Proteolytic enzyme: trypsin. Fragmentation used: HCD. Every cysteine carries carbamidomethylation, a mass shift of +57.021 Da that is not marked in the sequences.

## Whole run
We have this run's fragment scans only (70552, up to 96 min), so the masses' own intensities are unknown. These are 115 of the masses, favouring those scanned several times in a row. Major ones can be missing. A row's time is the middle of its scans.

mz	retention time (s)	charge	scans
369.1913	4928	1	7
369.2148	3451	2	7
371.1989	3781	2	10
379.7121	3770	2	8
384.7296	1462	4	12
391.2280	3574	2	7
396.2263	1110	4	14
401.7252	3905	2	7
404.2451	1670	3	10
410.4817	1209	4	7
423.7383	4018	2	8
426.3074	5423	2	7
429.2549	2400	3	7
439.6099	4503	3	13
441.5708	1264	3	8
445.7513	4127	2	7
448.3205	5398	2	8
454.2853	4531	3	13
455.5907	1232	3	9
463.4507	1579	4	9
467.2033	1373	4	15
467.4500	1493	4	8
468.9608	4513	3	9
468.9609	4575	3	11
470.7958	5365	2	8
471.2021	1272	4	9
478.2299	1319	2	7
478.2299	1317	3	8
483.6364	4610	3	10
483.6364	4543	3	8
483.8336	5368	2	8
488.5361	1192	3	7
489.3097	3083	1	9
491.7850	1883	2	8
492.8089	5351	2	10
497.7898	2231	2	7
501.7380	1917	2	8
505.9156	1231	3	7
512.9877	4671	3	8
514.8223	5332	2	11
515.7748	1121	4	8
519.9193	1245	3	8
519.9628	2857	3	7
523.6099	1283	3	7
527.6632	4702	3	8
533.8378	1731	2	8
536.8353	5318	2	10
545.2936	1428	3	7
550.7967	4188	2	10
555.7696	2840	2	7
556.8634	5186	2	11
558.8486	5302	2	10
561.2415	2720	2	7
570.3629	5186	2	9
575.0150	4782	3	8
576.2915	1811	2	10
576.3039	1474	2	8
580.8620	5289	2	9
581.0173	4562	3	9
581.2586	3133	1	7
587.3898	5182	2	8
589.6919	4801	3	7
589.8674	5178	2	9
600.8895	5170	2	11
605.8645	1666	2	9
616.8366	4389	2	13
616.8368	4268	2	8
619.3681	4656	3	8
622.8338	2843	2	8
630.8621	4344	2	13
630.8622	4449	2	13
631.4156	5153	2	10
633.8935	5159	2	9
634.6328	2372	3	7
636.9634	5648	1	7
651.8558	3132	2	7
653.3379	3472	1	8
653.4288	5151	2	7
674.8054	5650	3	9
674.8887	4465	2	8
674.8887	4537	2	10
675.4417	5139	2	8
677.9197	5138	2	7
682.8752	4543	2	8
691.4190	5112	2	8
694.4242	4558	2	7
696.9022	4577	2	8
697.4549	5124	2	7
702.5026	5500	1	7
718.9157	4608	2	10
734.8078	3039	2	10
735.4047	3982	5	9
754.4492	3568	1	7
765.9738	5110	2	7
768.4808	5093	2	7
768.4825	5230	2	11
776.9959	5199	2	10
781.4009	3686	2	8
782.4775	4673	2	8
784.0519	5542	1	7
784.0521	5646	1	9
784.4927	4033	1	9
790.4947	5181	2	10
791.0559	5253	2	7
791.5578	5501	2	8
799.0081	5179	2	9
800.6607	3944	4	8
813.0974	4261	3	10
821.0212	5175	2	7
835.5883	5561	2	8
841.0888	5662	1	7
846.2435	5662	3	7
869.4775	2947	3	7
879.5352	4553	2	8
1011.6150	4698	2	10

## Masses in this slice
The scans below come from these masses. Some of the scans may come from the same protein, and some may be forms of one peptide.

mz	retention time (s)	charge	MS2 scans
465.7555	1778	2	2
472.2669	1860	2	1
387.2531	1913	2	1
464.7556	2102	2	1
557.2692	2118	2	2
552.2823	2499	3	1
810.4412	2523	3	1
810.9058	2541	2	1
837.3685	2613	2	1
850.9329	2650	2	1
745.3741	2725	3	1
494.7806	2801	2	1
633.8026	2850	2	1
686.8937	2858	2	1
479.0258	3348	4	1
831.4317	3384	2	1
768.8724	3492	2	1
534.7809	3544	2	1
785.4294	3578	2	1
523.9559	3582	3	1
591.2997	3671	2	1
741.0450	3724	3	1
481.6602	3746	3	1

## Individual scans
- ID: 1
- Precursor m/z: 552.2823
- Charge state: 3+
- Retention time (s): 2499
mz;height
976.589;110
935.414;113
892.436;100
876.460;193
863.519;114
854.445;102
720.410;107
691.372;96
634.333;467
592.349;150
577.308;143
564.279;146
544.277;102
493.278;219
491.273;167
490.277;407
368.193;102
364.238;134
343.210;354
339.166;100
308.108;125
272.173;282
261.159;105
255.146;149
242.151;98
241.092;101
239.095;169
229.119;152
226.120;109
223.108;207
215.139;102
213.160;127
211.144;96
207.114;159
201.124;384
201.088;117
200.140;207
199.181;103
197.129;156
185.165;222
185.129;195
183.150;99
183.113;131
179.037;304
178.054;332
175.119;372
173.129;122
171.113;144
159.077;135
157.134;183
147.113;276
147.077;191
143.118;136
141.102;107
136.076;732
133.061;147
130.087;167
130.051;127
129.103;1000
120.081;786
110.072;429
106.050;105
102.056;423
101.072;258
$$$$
Best match: LLHEVQN[Deamidated]GEGSFAPR
Reliability: 90%
Matched peaks: 120.081 imm. F | 634.333 y6 | 110.072 imm. H | 102.056 imm. E | 490.277 y4 | 175.119 y1 | 343.210 y3 | 272.173 y2 | 101.072 imm. Q | 493.278 b4 | 592.349 b5 | 255.146 y2-NH3 | 577.308 y5 | 364.238 b3 | 935.414 y9 | 720.410 b6 | 199.181 a2 | 892.436 b8

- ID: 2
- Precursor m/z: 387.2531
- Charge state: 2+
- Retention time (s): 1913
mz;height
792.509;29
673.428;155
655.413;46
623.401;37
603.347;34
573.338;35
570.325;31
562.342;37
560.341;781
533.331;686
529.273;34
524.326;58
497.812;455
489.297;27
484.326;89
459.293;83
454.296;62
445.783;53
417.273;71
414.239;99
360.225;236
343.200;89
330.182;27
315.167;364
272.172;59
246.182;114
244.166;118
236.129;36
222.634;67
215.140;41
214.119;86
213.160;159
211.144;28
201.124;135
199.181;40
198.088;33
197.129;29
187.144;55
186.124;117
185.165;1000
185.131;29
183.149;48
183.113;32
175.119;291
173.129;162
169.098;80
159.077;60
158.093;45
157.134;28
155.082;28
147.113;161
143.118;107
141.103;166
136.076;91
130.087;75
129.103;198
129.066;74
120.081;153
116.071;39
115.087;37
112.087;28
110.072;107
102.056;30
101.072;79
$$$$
Best match: VITVNVK isolated at M+1
Reliability: 99%
Matched peaks: 185.165 a2 | 560.341 y5 | 315.167 internal TVN | 360.225 y3 | 129.103 y1-H2O | 147.113 y1 | 213.160 b2 | 673.428 y6 | 246.182 y2 | 414.239 internal TVNV | 343.200 y3-NH3 | 459.293 y4 | 130.087 y1-NH3 | 655.413 y6-H2O

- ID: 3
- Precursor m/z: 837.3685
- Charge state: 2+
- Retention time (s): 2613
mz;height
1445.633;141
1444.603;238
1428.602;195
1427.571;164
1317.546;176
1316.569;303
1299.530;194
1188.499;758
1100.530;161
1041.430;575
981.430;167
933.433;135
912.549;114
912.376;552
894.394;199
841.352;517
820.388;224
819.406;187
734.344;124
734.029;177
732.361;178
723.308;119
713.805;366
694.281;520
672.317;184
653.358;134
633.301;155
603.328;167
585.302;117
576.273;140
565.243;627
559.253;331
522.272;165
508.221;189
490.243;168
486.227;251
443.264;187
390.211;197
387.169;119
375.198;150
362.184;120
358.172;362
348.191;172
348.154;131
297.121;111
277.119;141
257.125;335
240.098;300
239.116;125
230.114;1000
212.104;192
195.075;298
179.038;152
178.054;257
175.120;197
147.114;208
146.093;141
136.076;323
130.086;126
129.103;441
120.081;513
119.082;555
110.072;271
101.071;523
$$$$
Best match: TQQQFEAFEGCSNK
Reliability: 99%
Matched peaks: 230.114 b2 | 1188.499 y10 | 565.243 y5 | 1041.430 y9 | 912.376 y8 | 101.071 imm. Q | 694.281 y6 | 841.352 y7 | 120.081 imm. F | 129.103 y1-H2O | 713.805 y12-H2O²⁺ | 358.172 b3 | 257.125 internal QQ | 1316.569 y11 | 486.227 b4 | 1444.603 y12 | 147.114 y1 | 894.394 y8-H2O | 1299.530 y11-NH3 | 212.104 b2-H2O | 508.221 y4 | 348.191 y3 | 1427.571 y12-NH3 | 633.301 b5 | 277.119 internal FE | 348.154 internal FEA | 130.086 y1-NH3

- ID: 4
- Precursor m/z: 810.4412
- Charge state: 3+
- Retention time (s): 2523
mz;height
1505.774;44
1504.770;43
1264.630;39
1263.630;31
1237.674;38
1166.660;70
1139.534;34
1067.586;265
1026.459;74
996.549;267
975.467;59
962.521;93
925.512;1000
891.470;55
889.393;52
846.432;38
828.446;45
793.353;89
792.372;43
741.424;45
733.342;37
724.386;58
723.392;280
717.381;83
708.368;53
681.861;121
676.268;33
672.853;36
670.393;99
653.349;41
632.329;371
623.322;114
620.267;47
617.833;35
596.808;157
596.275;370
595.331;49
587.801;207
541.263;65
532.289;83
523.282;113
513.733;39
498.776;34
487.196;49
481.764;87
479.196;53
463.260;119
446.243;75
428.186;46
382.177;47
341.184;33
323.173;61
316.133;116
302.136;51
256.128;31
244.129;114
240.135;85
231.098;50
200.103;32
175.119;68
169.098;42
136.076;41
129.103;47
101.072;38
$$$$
Best match: RQPAAAQPAGTEAVAAPVAPVEAVR isolated at M+2
Reliability: 50%
Matched peaks: 723.392 b7 | 670.393 y6 | 446.243 b9²⁺ | 175.119 y1 | 724.386 y7-NH3 | 891.470 b9 | 595.331 b6 | 741.424 y7 | 653.349 y6-NH3 | 101.072 imm. Q

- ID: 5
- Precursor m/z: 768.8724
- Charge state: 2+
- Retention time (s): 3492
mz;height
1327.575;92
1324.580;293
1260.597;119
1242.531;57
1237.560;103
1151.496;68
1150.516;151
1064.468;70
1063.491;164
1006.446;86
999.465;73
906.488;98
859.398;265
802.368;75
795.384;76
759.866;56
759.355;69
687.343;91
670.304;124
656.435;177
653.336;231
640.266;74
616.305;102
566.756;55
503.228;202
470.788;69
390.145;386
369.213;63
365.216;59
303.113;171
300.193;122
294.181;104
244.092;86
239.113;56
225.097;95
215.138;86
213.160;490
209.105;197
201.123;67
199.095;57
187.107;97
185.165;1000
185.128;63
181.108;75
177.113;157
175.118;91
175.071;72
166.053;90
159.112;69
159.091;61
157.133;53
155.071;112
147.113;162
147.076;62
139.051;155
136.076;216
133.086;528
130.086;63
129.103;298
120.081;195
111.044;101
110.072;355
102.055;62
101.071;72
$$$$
Best match: LVSSSGFGDALISHM[Oxidation]
Reliability: 99%
Matched peaks: 185.165 a2 | 213.160 b2 | 390.145 y3 | 110.072 imm. H | 1324.580 y13 | 859.398 y8 | 503.228 y4 | 120.081 imm. F | 303.113 y2 | 1063.491 y10 | 1150.516 y11 | 300.193 b3 | 1237.560 y12 | 616.305 y5 | 187.107 internal VS | 225.097 internal SH | 687.343 y6 | 166.053 y1 | 244.092 internal GDA | 802.368 y7 | 175.071 internal SS | 159.112 internal VS-CO | 201.123 internal IS | 185.128 internal AL | 369.213 b4-H2O | 147.076 internal SS-CO | 102.055 y1-CH4SO | 239.113 y2-CH4SO | 759.866 parent-H2O²⁺ | 566.756 y11-H2O²⁺ | 157.133 internal AL-CO

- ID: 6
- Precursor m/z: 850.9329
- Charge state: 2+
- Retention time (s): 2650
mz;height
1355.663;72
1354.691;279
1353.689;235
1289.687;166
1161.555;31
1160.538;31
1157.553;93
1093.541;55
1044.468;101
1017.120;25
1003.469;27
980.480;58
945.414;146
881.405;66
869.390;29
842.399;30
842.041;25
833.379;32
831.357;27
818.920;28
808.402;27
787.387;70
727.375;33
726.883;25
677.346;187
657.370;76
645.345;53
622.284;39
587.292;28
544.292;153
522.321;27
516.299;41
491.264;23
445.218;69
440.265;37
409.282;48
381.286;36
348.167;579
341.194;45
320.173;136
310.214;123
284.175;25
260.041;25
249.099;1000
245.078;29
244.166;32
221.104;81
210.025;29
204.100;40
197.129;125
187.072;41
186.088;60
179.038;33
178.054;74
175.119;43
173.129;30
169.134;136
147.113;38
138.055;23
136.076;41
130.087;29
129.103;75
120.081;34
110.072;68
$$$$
Best match: [Gln->pyro-Glu]-QHVPVLVNEDM[Oxidation]VGHK
Reliability: 99%
Matched peaks: 249.099 b2 | 348.167 b3 | 1354.691 y12+i | 1353.689 y12 | 677.346 y12²⁺ | 1289.687 y12-CH4SO | 544.292 b5 | 945.414 y8 | 169.134 internal VP-CO | 320.173 a3 | 197.129 internal VP | 310.214 internal PVL | 1044.468 y9 | 1157.553 y10 | 221.104 a2 | 657.370 b6 | 129.103 y1-H2O | 445.218 b4 | 110.072 imm. H | 980.480 y9-CH4SO | 645.345 y12-CH4SO²⁺ | 409.282 internal VPVL | 341.194 y3 | 622.284 b11-H2O²⁺ | 147.113 y1 | 440.265 y4 | 842.399 parent-NH3²⁺ | 245.078 internal ED | 130.087 y1-NH3 | 587.292 y5 | 831.357 y7 | 284.175 y2 | 726.883 y13²⁺ | 491.264 b9-H2O²⁺

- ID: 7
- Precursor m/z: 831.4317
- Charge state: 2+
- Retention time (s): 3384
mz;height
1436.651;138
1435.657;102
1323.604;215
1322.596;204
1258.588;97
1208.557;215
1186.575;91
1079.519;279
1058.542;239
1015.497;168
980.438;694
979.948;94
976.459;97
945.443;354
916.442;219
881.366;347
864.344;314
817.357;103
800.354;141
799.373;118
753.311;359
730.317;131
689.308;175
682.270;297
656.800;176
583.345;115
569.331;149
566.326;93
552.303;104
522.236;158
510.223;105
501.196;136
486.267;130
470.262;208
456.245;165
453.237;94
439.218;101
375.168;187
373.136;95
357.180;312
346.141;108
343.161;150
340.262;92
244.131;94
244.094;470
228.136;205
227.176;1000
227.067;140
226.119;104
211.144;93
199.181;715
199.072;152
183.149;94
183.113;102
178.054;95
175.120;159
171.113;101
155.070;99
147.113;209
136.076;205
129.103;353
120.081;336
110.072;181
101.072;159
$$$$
Best match: ILLNEVVQAGDM[Oxidation]TDK
Reliability: 99%
Matched peaks: 227.176 b2 | 199.181 a2 | 980.438 y9 | 244.094 internal NE | 753.311 y7 | 129.103 y1-H2O | 881.366 y8 | 864.344 y8-NH3 | 357.180 internal LNE | 682.270 y6 | 1079.519 y10 | 916.442 y9-CH4SO | 1208.557 y11 | 1323.604 y12+i | 147.113 y1 | 470.262 internal LLNE | 228.136 internal LN | 1322.596 y12 | 689.308 y7-CH4SO | 456.245 internal LNEV | 101.072 imm. Q | 343.161 internal NEV | 583.345 b5 | 510.223 y4 | 1258.588 y12-CH4SO | 244.131 y2-H2O | 566.326 b5-NH3 | 340.262 b3

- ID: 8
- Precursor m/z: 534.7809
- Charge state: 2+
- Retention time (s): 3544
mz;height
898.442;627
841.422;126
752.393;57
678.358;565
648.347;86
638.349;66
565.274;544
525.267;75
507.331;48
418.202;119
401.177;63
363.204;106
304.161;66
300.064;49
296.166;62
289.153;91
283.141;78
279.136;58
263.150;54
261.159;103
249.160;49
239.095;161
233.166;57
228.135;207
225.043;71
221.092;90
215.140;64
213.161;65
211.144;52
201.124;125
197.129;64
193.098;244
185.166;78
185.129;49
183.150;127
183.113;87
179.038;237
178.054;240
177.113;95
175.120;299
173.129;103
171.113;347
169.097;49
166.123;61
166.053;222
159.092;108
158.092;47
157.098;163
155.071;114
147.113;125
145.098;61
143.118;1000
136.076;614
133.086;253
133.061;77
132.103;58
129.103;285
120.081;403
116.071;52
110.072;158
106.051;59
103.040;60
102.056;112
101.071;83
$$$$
Best match: GLGYLFNER
Reliability: 99%
Matched peaks: 143.118 a2 | 898.442 y7 | 136.076 imm. Y | 678.358 y5 | 565.274 y4 | 120.081 imm. F | 171.113 b2 | 175.120 y1 | 193.098 internal GY-CO | 228.135 b3 | 841.422 y6 | 418.202 y3 | 102.056 imm. E | 261.159 internal LF | 221.092 internal GY | 283.141 y4²⁺ | 304.161 y2 | 401.177 y3-NH3 | 233.166 internal LF-CO | 158.092 y1-NH3

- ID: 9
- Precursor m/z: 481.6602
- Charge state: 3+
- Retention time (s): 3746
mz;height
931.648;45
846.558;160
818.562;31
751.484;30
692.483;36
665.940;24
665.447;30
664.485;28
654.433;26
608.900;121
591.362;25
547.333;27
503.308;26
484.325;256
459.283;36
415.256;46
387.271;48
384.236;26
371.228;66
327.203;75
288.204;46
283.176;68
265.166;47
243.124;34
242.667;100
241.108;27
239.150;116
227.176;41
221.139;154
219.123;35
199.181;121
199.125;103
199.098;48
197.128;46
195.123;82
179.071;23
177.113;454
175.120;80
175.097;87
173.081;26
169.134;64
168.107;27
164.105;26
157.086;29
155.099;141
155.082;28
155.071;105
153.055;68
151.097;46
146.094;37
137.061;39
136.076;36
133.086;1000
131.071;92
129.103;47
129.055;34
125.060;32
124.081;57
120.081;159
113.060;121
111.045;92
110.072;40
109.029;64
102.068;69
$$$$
Best match: LIVRPLPGLPVIR
Reliability: 99%
Matched peaks: 484.325 y4 | 846.558 b8 | 608.900 y11²⁺ | 199.181 a2 | 242.667 y4²⁺ | 175.120 y1 | 387.271 y3 | 288.204 y2 | 227.176 b2 | 692.483 b6 | 818.562 a8 | 751.484 y7 | 665.447 y12²⁺ | 664.485 a6 | 654.433 y6

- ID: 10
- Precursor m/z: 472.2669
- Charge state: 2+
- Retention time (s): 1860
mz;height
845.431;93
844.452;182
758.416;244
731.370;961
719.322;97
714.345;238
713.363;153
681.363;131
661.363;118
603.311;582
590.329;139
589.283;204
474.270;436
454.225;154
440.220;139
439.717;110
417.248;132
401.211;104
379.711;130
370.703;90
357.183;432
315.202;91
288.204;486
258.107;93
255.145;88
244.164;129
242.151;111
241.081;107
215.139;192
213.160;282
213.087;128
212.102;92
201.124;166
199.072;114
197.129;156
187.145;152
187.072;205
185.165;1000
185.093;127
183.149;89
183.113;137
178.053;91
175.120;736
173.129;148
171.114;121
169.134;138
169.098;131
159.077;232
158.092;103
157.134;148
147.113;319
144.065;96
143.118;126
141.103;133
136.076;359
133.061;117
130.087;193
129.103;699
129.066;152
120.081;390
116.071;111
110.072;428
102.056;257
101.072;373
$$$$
Best match: VLQEGEIR
Reliability: 99%
Matched peaks: 185.165 a2 | 731.370 y6 | 175.120 y1 | 603.311 y5 | 288.204 y2 | 474.270 y4 | 357.183 y6-H2O²⁺ | 101.072 imm. Q | 213.160 b2 | 102.056 imm. E | 714.345 y6-NH3 | 844.452 y7 | 713.363 y6-H2O | 417.248 y3 | 158.092 y1-NH3

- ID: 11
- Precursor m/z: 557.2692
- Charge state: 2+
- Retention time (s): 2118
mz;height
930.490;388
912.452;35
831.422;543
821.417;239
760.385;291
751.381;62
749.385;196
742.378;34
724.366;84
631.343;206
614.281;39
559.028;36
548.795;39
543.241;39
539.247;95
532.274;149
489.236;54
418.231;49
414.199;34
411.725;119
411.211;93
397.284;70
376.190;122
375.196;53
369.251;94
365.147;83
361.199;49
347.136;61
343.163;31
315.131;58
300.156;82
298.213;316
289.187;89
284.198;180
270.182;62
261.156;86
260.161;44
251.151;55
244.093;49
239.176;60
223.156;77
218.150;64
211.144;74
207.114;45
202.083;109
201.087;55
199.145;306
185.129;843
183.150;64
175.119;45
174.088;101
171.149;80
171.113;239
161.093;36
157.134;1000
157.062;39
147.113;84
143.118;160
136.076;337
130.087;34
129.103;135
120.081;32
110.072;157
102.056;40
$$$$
Best match: NSYPIYDNK
Reliability: 99%
Matched peaks: 136.076 imm. Y | 749.385 y6 | 129.103 y1-H2O | 202.083 b2 | 174.088 a2 | 539.247 y4 | 261.156 y2 | 147.113 y1 | 365.147 b3 | 347.136 b3-H2O | 375.196 y6²⁺ | 912.452 y7 | 130.087 y1-NH3
Likely co-fragmented peptide: AIVAEVNEAAK/2 at m/z 557.81, with 185.129 b2 | 218.150 y2 | 284.198 b3 | 289.187 y3 | 418.231 y4 | 532.274 y5 | 631.343 y6 | 760.385 y7 | 831.422 y8 | 930.490 y9

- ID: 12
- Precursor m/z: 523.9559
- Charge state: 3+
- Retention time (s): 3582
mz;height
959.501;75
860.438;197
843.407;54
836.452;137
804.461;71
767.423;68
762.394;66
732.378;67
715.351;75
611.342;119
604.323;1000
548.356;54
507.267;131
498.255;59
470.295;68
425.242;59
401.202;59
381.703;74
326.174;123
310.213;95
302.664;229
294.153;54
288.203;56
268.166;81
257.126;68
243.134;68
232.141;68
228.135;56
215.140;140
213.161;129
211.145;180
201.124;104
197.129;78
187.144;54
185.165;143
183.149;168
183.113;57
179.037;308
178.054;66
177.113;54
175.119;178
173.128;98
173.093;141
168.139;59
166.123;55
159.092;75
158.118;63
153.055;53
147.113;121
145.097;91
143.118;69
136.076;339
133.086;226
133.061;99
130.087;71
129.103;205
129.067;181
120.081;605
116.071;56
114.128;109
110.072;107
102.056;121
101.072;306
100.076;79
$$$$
Best match: ATIDPLVGAQPFQGR
Reliability: 99%
Matched peaks: 604.323 y5 | 120.081 imm. F | 101.072 imm. Q | 302.664 y5²⁺ | 860.438 y8 | 129.067 internal GA | 211.145 internal PL | 175.119 y1 | 183.149 internal PL-CO | 185.165 internal LV-CO | 173.093 b2 | 215.140 internal TI | 507.267 y4 | 213.161 internal LV | 326.174 internal IDP | 611.342 b6 | 310.213 internal PLV | 145.097 a2 | 268.166 b3-H2O | 197.129 internal TI-H2O | 959.501 y9 | 715.351 y6-NH3 | 232.141 y2 | 767.423 b8 | 257.126 internal GAQ | 732.378 y6 | 401.202 b4 | 425.242 internal DPLV | 498.255 b5 | 228.135 internal VGA | 294.153 y5-NH3²⁺ | 843.407 y8-NH3 | 187.144 internal TI-CO

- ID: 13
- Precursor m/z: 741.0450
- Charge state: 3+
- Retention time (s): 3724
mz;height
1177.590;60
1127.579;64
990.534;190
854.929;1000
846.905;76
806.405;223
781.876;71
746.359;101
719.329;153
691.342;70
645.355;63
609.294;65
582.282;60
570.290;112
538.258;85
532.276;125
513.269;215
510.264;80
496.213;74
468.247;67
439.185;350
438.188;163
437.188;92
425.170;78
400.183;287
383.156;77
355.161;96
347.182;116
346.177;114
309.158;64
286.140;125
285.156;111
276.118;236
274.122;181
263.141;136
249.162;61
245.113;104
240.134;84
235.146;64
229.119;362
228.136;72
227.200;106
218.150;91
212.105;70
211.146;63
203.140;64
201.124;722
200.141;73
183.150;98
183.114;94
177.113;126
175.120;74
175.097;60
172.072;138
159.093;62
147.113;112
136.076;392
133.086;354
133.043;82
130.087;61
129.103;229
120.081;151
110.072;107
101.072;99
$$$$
Best match: DLGNLPPNICHPTFLGEQAK
Reliability: 99%
Matched peaks: 854.929 y15²⁺ | 201.124 a2 | 229.119 b2 | 400.183 b4 | 129.103 y1-H2O | 806.405 y14²⁺ | 513.269 b5 | 990.534 y9 | 274.122 internal IC | 719.329 internal PPNICH | 120.081 imm. F | 172.072 internal GN | 286.140 b3 | 532.276 y5 | 346.177 internal PTF | 147.113 y1 | 285.156 internal LGN | 110.072 imm. H | 101.072 imm. Q | 183.150 internal LP-CO | 218.150 y2 | 133.043 imm. C(cam) | 383.156 b4-NH3 | 200.141 y2-H2O | 228.136 internal NL | 212.105 internal PN | 309.158 internal PPN | 1127.579 y10 | 645.355 y6 | 211.146 internal LP | 130.087 y1-NH3

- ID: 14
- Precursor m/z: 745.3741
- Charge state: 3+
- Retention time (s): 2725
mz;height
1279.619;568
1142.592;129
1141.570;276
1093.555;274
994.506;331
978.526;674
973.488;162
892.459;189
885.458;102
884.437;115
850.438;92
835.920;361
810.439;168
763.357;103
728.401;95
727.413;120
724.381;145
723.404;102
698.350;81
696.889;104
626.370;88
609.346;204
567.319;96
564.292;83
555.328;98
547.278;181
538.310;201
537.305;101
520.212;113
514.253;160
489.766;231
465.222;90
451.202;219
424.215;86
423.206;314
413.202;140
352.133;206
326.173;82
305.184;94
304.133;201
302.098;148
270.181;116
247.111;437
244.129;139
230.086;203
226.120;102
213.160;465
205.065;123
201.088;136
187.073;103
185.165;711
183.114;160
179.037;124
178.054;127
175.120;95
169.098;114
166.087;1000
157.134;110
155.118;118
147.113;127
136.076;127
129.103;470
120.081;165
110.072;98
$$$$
Best match: VM[Oxidation]GFIGGTADKPAPITDKEAEA
Reliability: 90%
Matched peaks: 247.111 b2 | 835.920 y17²⁺ | 994.506 y20²⁺ | 423.206 a4 | 1141.570 y11 | 1093.555 b11 | 451.202 b4 | 352.133 internal M[Oxidation]GF | 304.133 b3 | 892.459 y18²⁺ | 547.278 y5 | 120.081 imm. F | 973.488 y9 | 183.114 b2-CH4SO | 514.253 y10-NH3²⁺ | 201.088 y2-H2O | 763.357 y7 | 465.222 internal M[Oxidation]GFI | 564.292 b5

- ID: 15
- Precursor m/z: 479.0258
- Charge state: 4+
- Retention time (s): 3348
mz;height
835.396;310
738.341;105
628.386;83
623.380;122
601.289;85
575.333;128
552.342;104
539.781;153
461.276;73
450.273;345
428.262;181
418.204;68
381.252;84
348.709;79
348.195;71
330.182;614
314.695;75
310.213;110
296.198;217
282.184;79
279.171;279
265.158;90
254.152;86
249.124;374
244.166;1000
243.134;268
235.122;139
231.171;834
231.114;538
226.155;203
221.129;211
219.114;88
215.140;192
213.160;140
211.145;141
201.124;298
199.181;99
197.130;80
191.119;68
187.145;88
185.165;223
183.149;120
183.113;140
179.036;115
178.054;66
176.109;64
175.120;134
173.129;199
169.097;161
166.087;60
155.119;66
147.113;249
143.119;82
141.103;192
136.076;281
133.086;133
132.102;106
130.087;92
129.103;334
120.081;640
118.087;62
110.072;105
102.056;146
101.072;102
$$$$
Best match: APLVLEIVPHKDEIDPK
Reliability: 90%
Matched peaks: 244.166 y2 | 129.103 y1-H2O | 147.113 y1 | 226.155 y2-H2O | 141.103 a2 | 169.097 b2 | 539.781 y9²⁺ | 102.056 imm. E | 623.380 b6 | 110.072 imm. H | 130.087 y1-NH3 | 381.252 b4 | 282.184 b3

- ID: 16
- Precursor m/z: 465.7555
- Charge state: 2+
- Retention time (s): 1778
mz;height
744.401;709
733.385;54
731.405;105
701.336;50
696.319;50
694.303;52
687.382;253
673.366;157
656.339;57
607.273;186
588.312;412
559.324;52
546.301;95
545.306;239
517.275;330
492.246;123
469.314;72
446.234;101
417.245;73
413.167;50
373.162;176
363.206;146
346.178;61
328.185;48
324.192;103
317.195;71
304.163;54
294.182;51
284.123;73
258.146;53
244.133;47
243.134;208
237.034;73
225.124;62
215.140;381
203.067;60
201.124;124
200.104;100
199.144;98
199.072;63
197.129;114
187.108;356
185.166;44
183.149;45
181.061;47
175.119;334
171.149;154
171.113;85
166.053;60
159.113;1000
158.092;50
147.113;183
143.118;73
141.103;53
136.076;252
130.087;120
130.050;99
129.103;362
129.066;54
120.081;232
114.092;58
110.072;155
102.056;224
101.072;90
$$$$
Best match: SVAQQLER
Reliability: 99%
Matched peaks: 159.113 a2 | 744.401 y6 | 187.108 b2 | 175.119 y1 | 545.306 y4 | 102.056 imm. E | 673.366 y5 | 101.072 imm. Q | 417.245 y3 | 656.339 y5-NH3 | 304.163 y2 | 258.146 b3 | 158.092 y1-NH3

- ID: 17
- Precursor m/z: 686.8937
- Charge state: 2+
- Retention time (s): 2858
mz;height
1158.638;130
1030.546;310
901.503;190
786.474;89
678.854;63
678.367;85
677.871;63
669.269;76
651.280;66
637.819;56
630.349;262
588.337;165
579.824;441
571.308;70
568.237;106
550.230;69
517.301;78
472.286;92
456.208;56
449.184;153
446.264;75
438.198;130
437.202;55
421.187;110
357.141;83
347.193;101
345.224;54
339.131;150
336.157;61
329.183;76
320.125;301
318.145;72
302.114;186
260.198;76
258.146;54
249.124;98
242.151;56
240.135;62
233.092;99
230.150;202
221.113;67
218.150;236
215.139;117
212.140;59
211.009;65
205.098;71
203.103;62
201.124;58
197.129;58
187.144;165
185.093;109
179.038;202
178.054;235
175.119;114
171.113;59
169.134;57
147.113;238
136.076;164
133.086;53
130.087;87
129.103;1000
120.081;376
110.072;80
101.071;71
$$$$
Best match: ITKEDVVAAVEAK
Reliability: 99%
Matched peaks: 129.103 y1-H2O | 579.824 y11²⁺ | 1030.546 y10 | 630.349 y12²⁺ | 147.113 y1 | 218.150 y2 | 901.503 y9 | 588.337 y6 | 187.144 a2 | 1158.638 y11 | 215.139 b2 | 347.193 y3 | 786.474 y8 | 130.087 y1-NH3 | 678.367 parent-NH3²⁺ | 517.301 y5 | 329.183 y3-H2O | 446.264 y4 | 571.308 y6-NH3 | 197.129 b2-H2O | 201.124 y2-NH3 | 242.151 internal VAA

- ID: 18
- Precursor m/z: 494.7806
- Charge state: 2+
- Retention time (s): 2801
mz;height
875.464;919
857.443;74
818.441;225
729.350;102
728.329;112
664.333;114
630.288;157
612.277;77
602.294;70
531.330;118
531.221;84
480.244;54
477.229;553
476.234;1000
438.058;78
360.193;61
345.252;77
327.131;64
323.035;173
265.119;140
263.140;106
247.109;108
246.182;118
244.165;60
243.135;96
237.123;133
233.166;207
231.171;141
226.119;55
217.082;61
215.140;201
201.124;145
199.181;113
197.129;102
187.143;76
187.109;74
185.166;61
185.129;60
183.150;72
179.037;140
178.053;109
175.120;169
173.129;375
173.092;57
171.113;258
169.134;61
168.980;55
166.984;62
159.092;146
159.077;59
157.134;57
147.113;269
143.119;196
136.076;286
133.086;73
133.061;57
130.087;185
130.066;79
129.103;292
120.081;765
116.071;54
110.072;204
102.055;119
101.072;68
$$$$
Best match: IGGTEWVVK
Reliability: 99%
Matched peaks: 875.464 y8 | 129.103 y1-H2O | 147.113 y1 | 171.113 b2 | 818.441 y7 | 143.119 a2 | 130.087 y1-NH3 | 159.092 imm. W | 102.055 imm. E | 531.330 y4 | 246.182 y2 | 345.252 y3

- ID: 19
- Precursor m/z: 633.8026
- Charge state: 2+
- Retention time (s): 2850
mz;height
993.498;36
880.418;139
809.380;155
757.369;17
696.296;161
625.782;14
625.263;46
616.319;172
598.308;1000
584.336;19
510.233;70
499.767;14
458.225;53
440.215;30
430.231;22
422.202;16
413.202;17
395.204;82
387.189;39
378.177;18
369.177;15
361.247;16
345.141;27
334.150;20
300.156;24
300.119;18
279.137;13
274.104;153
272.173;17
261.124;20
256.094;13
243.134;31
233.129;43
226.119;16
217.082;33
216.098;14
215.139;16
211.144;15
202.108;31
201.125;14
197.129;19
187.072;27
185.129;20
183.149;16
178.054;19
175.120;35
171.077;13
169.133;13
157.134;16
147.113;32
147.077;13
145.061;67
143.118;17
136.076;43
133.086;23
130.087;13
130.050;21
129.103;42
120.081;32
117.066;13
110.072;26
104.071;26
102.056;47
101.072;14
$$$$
Best match: SGELAIADDYGR
Reliability: 99%
Matched peaks: 696.296 y6 | 809.380 y7 | 274.104 b3 | 880.418 y8 | 395.204 y3 | 510.233 y4 | 145.061 b2 | 458.225 b5 | 102.056 imm. E | 625.263 y5 | 136.076 imm. Y | 387.189 b4 | 993.498 y9 | 175.120 y1 | 440.215 b5-H2O | 300.156 internal GEL | 430.231 a5 | 378.177 y3-NH3 | 757.369 b8 | 369.177 b4-H2O | 117.066 a2 | 256.094 b3-H2O

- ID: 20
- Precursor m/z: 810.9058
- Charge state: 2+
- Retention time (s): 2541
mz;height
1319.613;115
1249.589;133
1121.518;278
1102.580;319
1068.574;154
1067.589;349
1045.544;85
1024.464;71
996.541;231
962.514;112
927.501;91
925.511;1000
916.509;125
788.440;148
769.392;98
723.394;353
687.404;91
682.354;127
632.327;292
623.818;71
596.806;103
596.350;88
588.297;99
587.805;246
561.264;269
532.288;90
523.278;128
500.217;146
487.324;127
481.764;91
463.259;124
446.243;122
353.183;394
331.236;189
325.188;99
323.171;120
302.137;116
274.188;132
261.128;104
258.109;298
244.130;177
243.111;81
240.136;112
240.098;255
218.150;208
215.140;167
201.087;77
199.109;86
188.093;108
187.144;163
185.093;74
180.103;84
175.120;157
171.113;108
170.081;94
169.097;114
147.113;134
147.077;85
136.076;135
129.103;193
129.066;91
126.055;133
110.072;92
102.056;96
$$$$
Best match: EQLM[Oxidation]GEQTAEGVLAK isolated at M+1
Reliability: 99%
Matched peaks: 353.183 b3-H2O | 1102.580 y11 | 258.109 b2 | 240.098 b2-H2O | 218.150 y2 | 129.103 y1-H2O | 331.236 y3 | 788.440 y8 | 500.217 b4-H2O | 147.113 y1 | 1249.589 y12 | 523.278 y10²⁺ | 487.324 y5 | 916.509 y9 | 302.137 internal TAE | 102.056 a1 | 687.404 y7 | 1045.544 y10

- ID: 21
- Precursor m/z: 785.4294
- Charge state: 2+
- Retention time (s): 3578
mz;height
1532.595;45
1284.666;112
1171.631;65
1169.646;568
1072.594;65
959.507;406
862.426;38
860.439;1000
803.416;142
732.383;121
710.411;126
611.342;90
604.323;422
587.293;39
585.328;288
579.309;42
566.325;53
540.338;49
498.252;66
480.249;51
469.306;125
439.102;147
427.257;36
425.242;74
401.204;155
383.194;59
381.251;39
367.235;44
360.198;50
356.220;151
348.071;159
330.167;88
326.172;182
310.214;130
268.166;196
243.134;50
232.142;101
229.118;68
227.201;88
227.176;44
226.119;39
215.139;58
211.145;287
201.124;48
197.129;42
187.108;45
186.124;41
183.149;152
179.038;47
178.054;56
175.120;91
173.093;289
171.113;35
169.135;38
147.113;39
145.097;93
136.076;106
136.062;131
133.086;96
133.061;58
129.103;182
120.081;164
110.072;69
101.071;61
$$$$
The same neutral mass as scan 12, at another charge and at about the same time. Recurring here: scan 12's b5, b6, y1, y2, y5, y6, y8 and y9.
Best match: ATIDPLVGAQPFQGR
Reliability: 99%
Matched peaks: 860.439 y8 | 1169.646 y11 | 604.323 y5 | 959.507 y9 | 173.093 b2 | 585.328 y11²⁺ | 211.145 internal PL | 268.166 b3-H2O | 326.172 internal IDP | 120.081 imm. F | 401.204 b4 | 183.149 internal PL-CO | 803.416 y7 | 310.214 internal PLV | 710.411 b7 | 732.383 y6 | 1284.666 y12 | 232.142 y2 | 145.097 a2 | 175.120 y1 | 611.342 b6 | 330.167 internal TID | 425.242 internal DPLV | 229.118 internal ID | 498.252 b5 | 1072.594 y10 | 101.071 imm. Q | 383.194 b4-H2O | 215.139 internal TI | 360.198 y3 | 201.124 internal ID-CO | 367.235 internal PLVG | 197.129 internal TI-H2O | 226.119 internal QP | 587.293 y5-NH3

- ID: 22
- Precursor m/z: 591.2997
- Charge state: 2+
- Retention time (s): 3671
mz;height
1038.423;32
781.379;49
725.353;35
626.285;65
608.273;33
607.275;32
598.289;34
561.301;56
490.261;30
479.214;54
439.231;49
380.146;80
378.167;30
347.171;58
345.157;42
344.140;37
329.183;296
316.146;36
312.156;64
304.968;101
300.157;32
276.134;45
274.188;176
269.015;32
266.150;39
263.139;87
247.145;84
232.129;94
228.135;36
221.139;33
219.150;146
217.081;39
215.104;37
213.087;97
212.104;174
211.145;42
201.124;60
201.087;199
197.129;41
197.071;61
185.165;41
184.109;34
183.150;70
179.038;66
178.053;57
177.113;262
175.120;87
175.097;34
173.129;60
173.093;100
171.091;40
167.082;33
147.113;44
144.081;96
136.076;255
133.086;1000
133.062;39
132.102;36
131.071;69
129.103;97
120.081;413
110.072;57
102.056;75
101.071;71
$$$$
Best match: VFTDYVQPNV
Reliability: 85%
Matched peaks: 120.081 imm. F | 329.183 y3 | 136.076 imm. Y | 219.150 a2 | 232.129 y2 | 247.145 b2 | 380.146 internal TDY | 101.071 imm. Q | 626.285 b5 | 312.156 y3-NH3 | 479.214 internal TDYV | 439.231 y4-H2O | 215.104 y2-NH3 | 725.353 b6 | 598.289 a5 | 608.273 b5-H2O | 378.167 internal DYV

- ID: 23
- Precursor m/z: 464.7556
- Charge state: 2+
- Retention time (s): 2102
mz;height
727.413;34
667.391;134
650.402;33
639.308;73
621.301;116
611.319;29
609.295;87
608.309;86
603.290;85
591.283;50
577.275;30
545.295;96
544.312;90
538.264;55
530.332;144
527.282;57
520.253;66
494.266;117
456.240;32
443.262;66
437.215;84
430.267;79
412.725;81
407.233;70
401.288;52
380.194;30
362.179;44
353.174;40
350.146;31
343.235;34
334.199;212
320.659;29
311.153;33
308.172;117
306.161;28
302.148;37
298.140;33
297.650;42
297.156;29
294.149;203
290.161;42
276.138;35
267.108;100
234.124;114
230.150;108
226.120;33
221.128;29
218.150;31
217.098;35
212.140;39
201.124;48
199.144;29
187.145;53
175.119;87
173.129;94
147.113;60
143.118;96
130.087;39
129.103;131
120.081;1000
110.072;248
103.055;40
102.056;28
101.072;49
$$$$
Best match: NFHEILR
Reliability: 90%
Matched peaks: 120.081 imm. F | 110.072 imm. H | 334.199 y5²⁺ | 530.332 y4 | 667.391 y5 | 234.124 a2 | 175.119 y1 | 401.288 y3 | 456.240 parent-NH3²⁺ | 380.194 internal HEI | 102.056 imm. E

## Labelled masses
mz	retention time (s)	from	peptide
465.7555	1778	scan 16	SVAQQLER
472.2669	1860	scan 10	VLQEGEIR
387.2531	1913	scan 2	VITVNVK isolated at M+1
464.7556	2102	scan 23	NFHEILR
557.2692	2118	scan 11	NSYPIYDNK
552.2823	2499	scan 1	LLHEVQN[Deamidated]GEGSFAPR
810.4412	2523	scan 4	RQPAAAQPAGTEAVAAPVAPVEAVR isolated at M+2 (uncertain)
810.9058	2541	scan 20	EQLM[Oxidation]GEQTAEGVLAK isolated at M+1
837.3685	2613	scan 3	TQQQFEAFEGCSNK
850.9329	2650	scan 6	[Gln->pyro-Glu]-QHVPVLVNEDM[Oxidation]VGHK
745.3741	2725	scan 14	VM[Oxidation]GFIGGTADKPAPITDKEAEA
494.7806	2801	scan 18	IGGTEWVVK
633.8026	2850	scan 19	SGELAIADDYGR
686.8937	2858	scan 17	ITKEDVVAAVEAK
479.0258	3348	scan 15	APLVLEIVPHKDEIDPK
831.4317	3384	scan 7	ILLNEVVQAGDM[Oxidation]TDK
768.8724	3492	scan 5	LVSSSGFGDALISHM[Oxidation]
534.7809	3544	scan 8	GLGYLFNER
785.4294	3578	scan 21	ATIDPLVGAQPFQGR
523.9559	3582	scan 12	ATIDPLVGAQPFQGR
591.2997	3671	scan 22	VFTDYVQPNV
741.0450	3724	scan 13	DLGNLPPNICHPTFLGEQAK
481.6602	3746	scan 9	LIVRPLPGLPVIR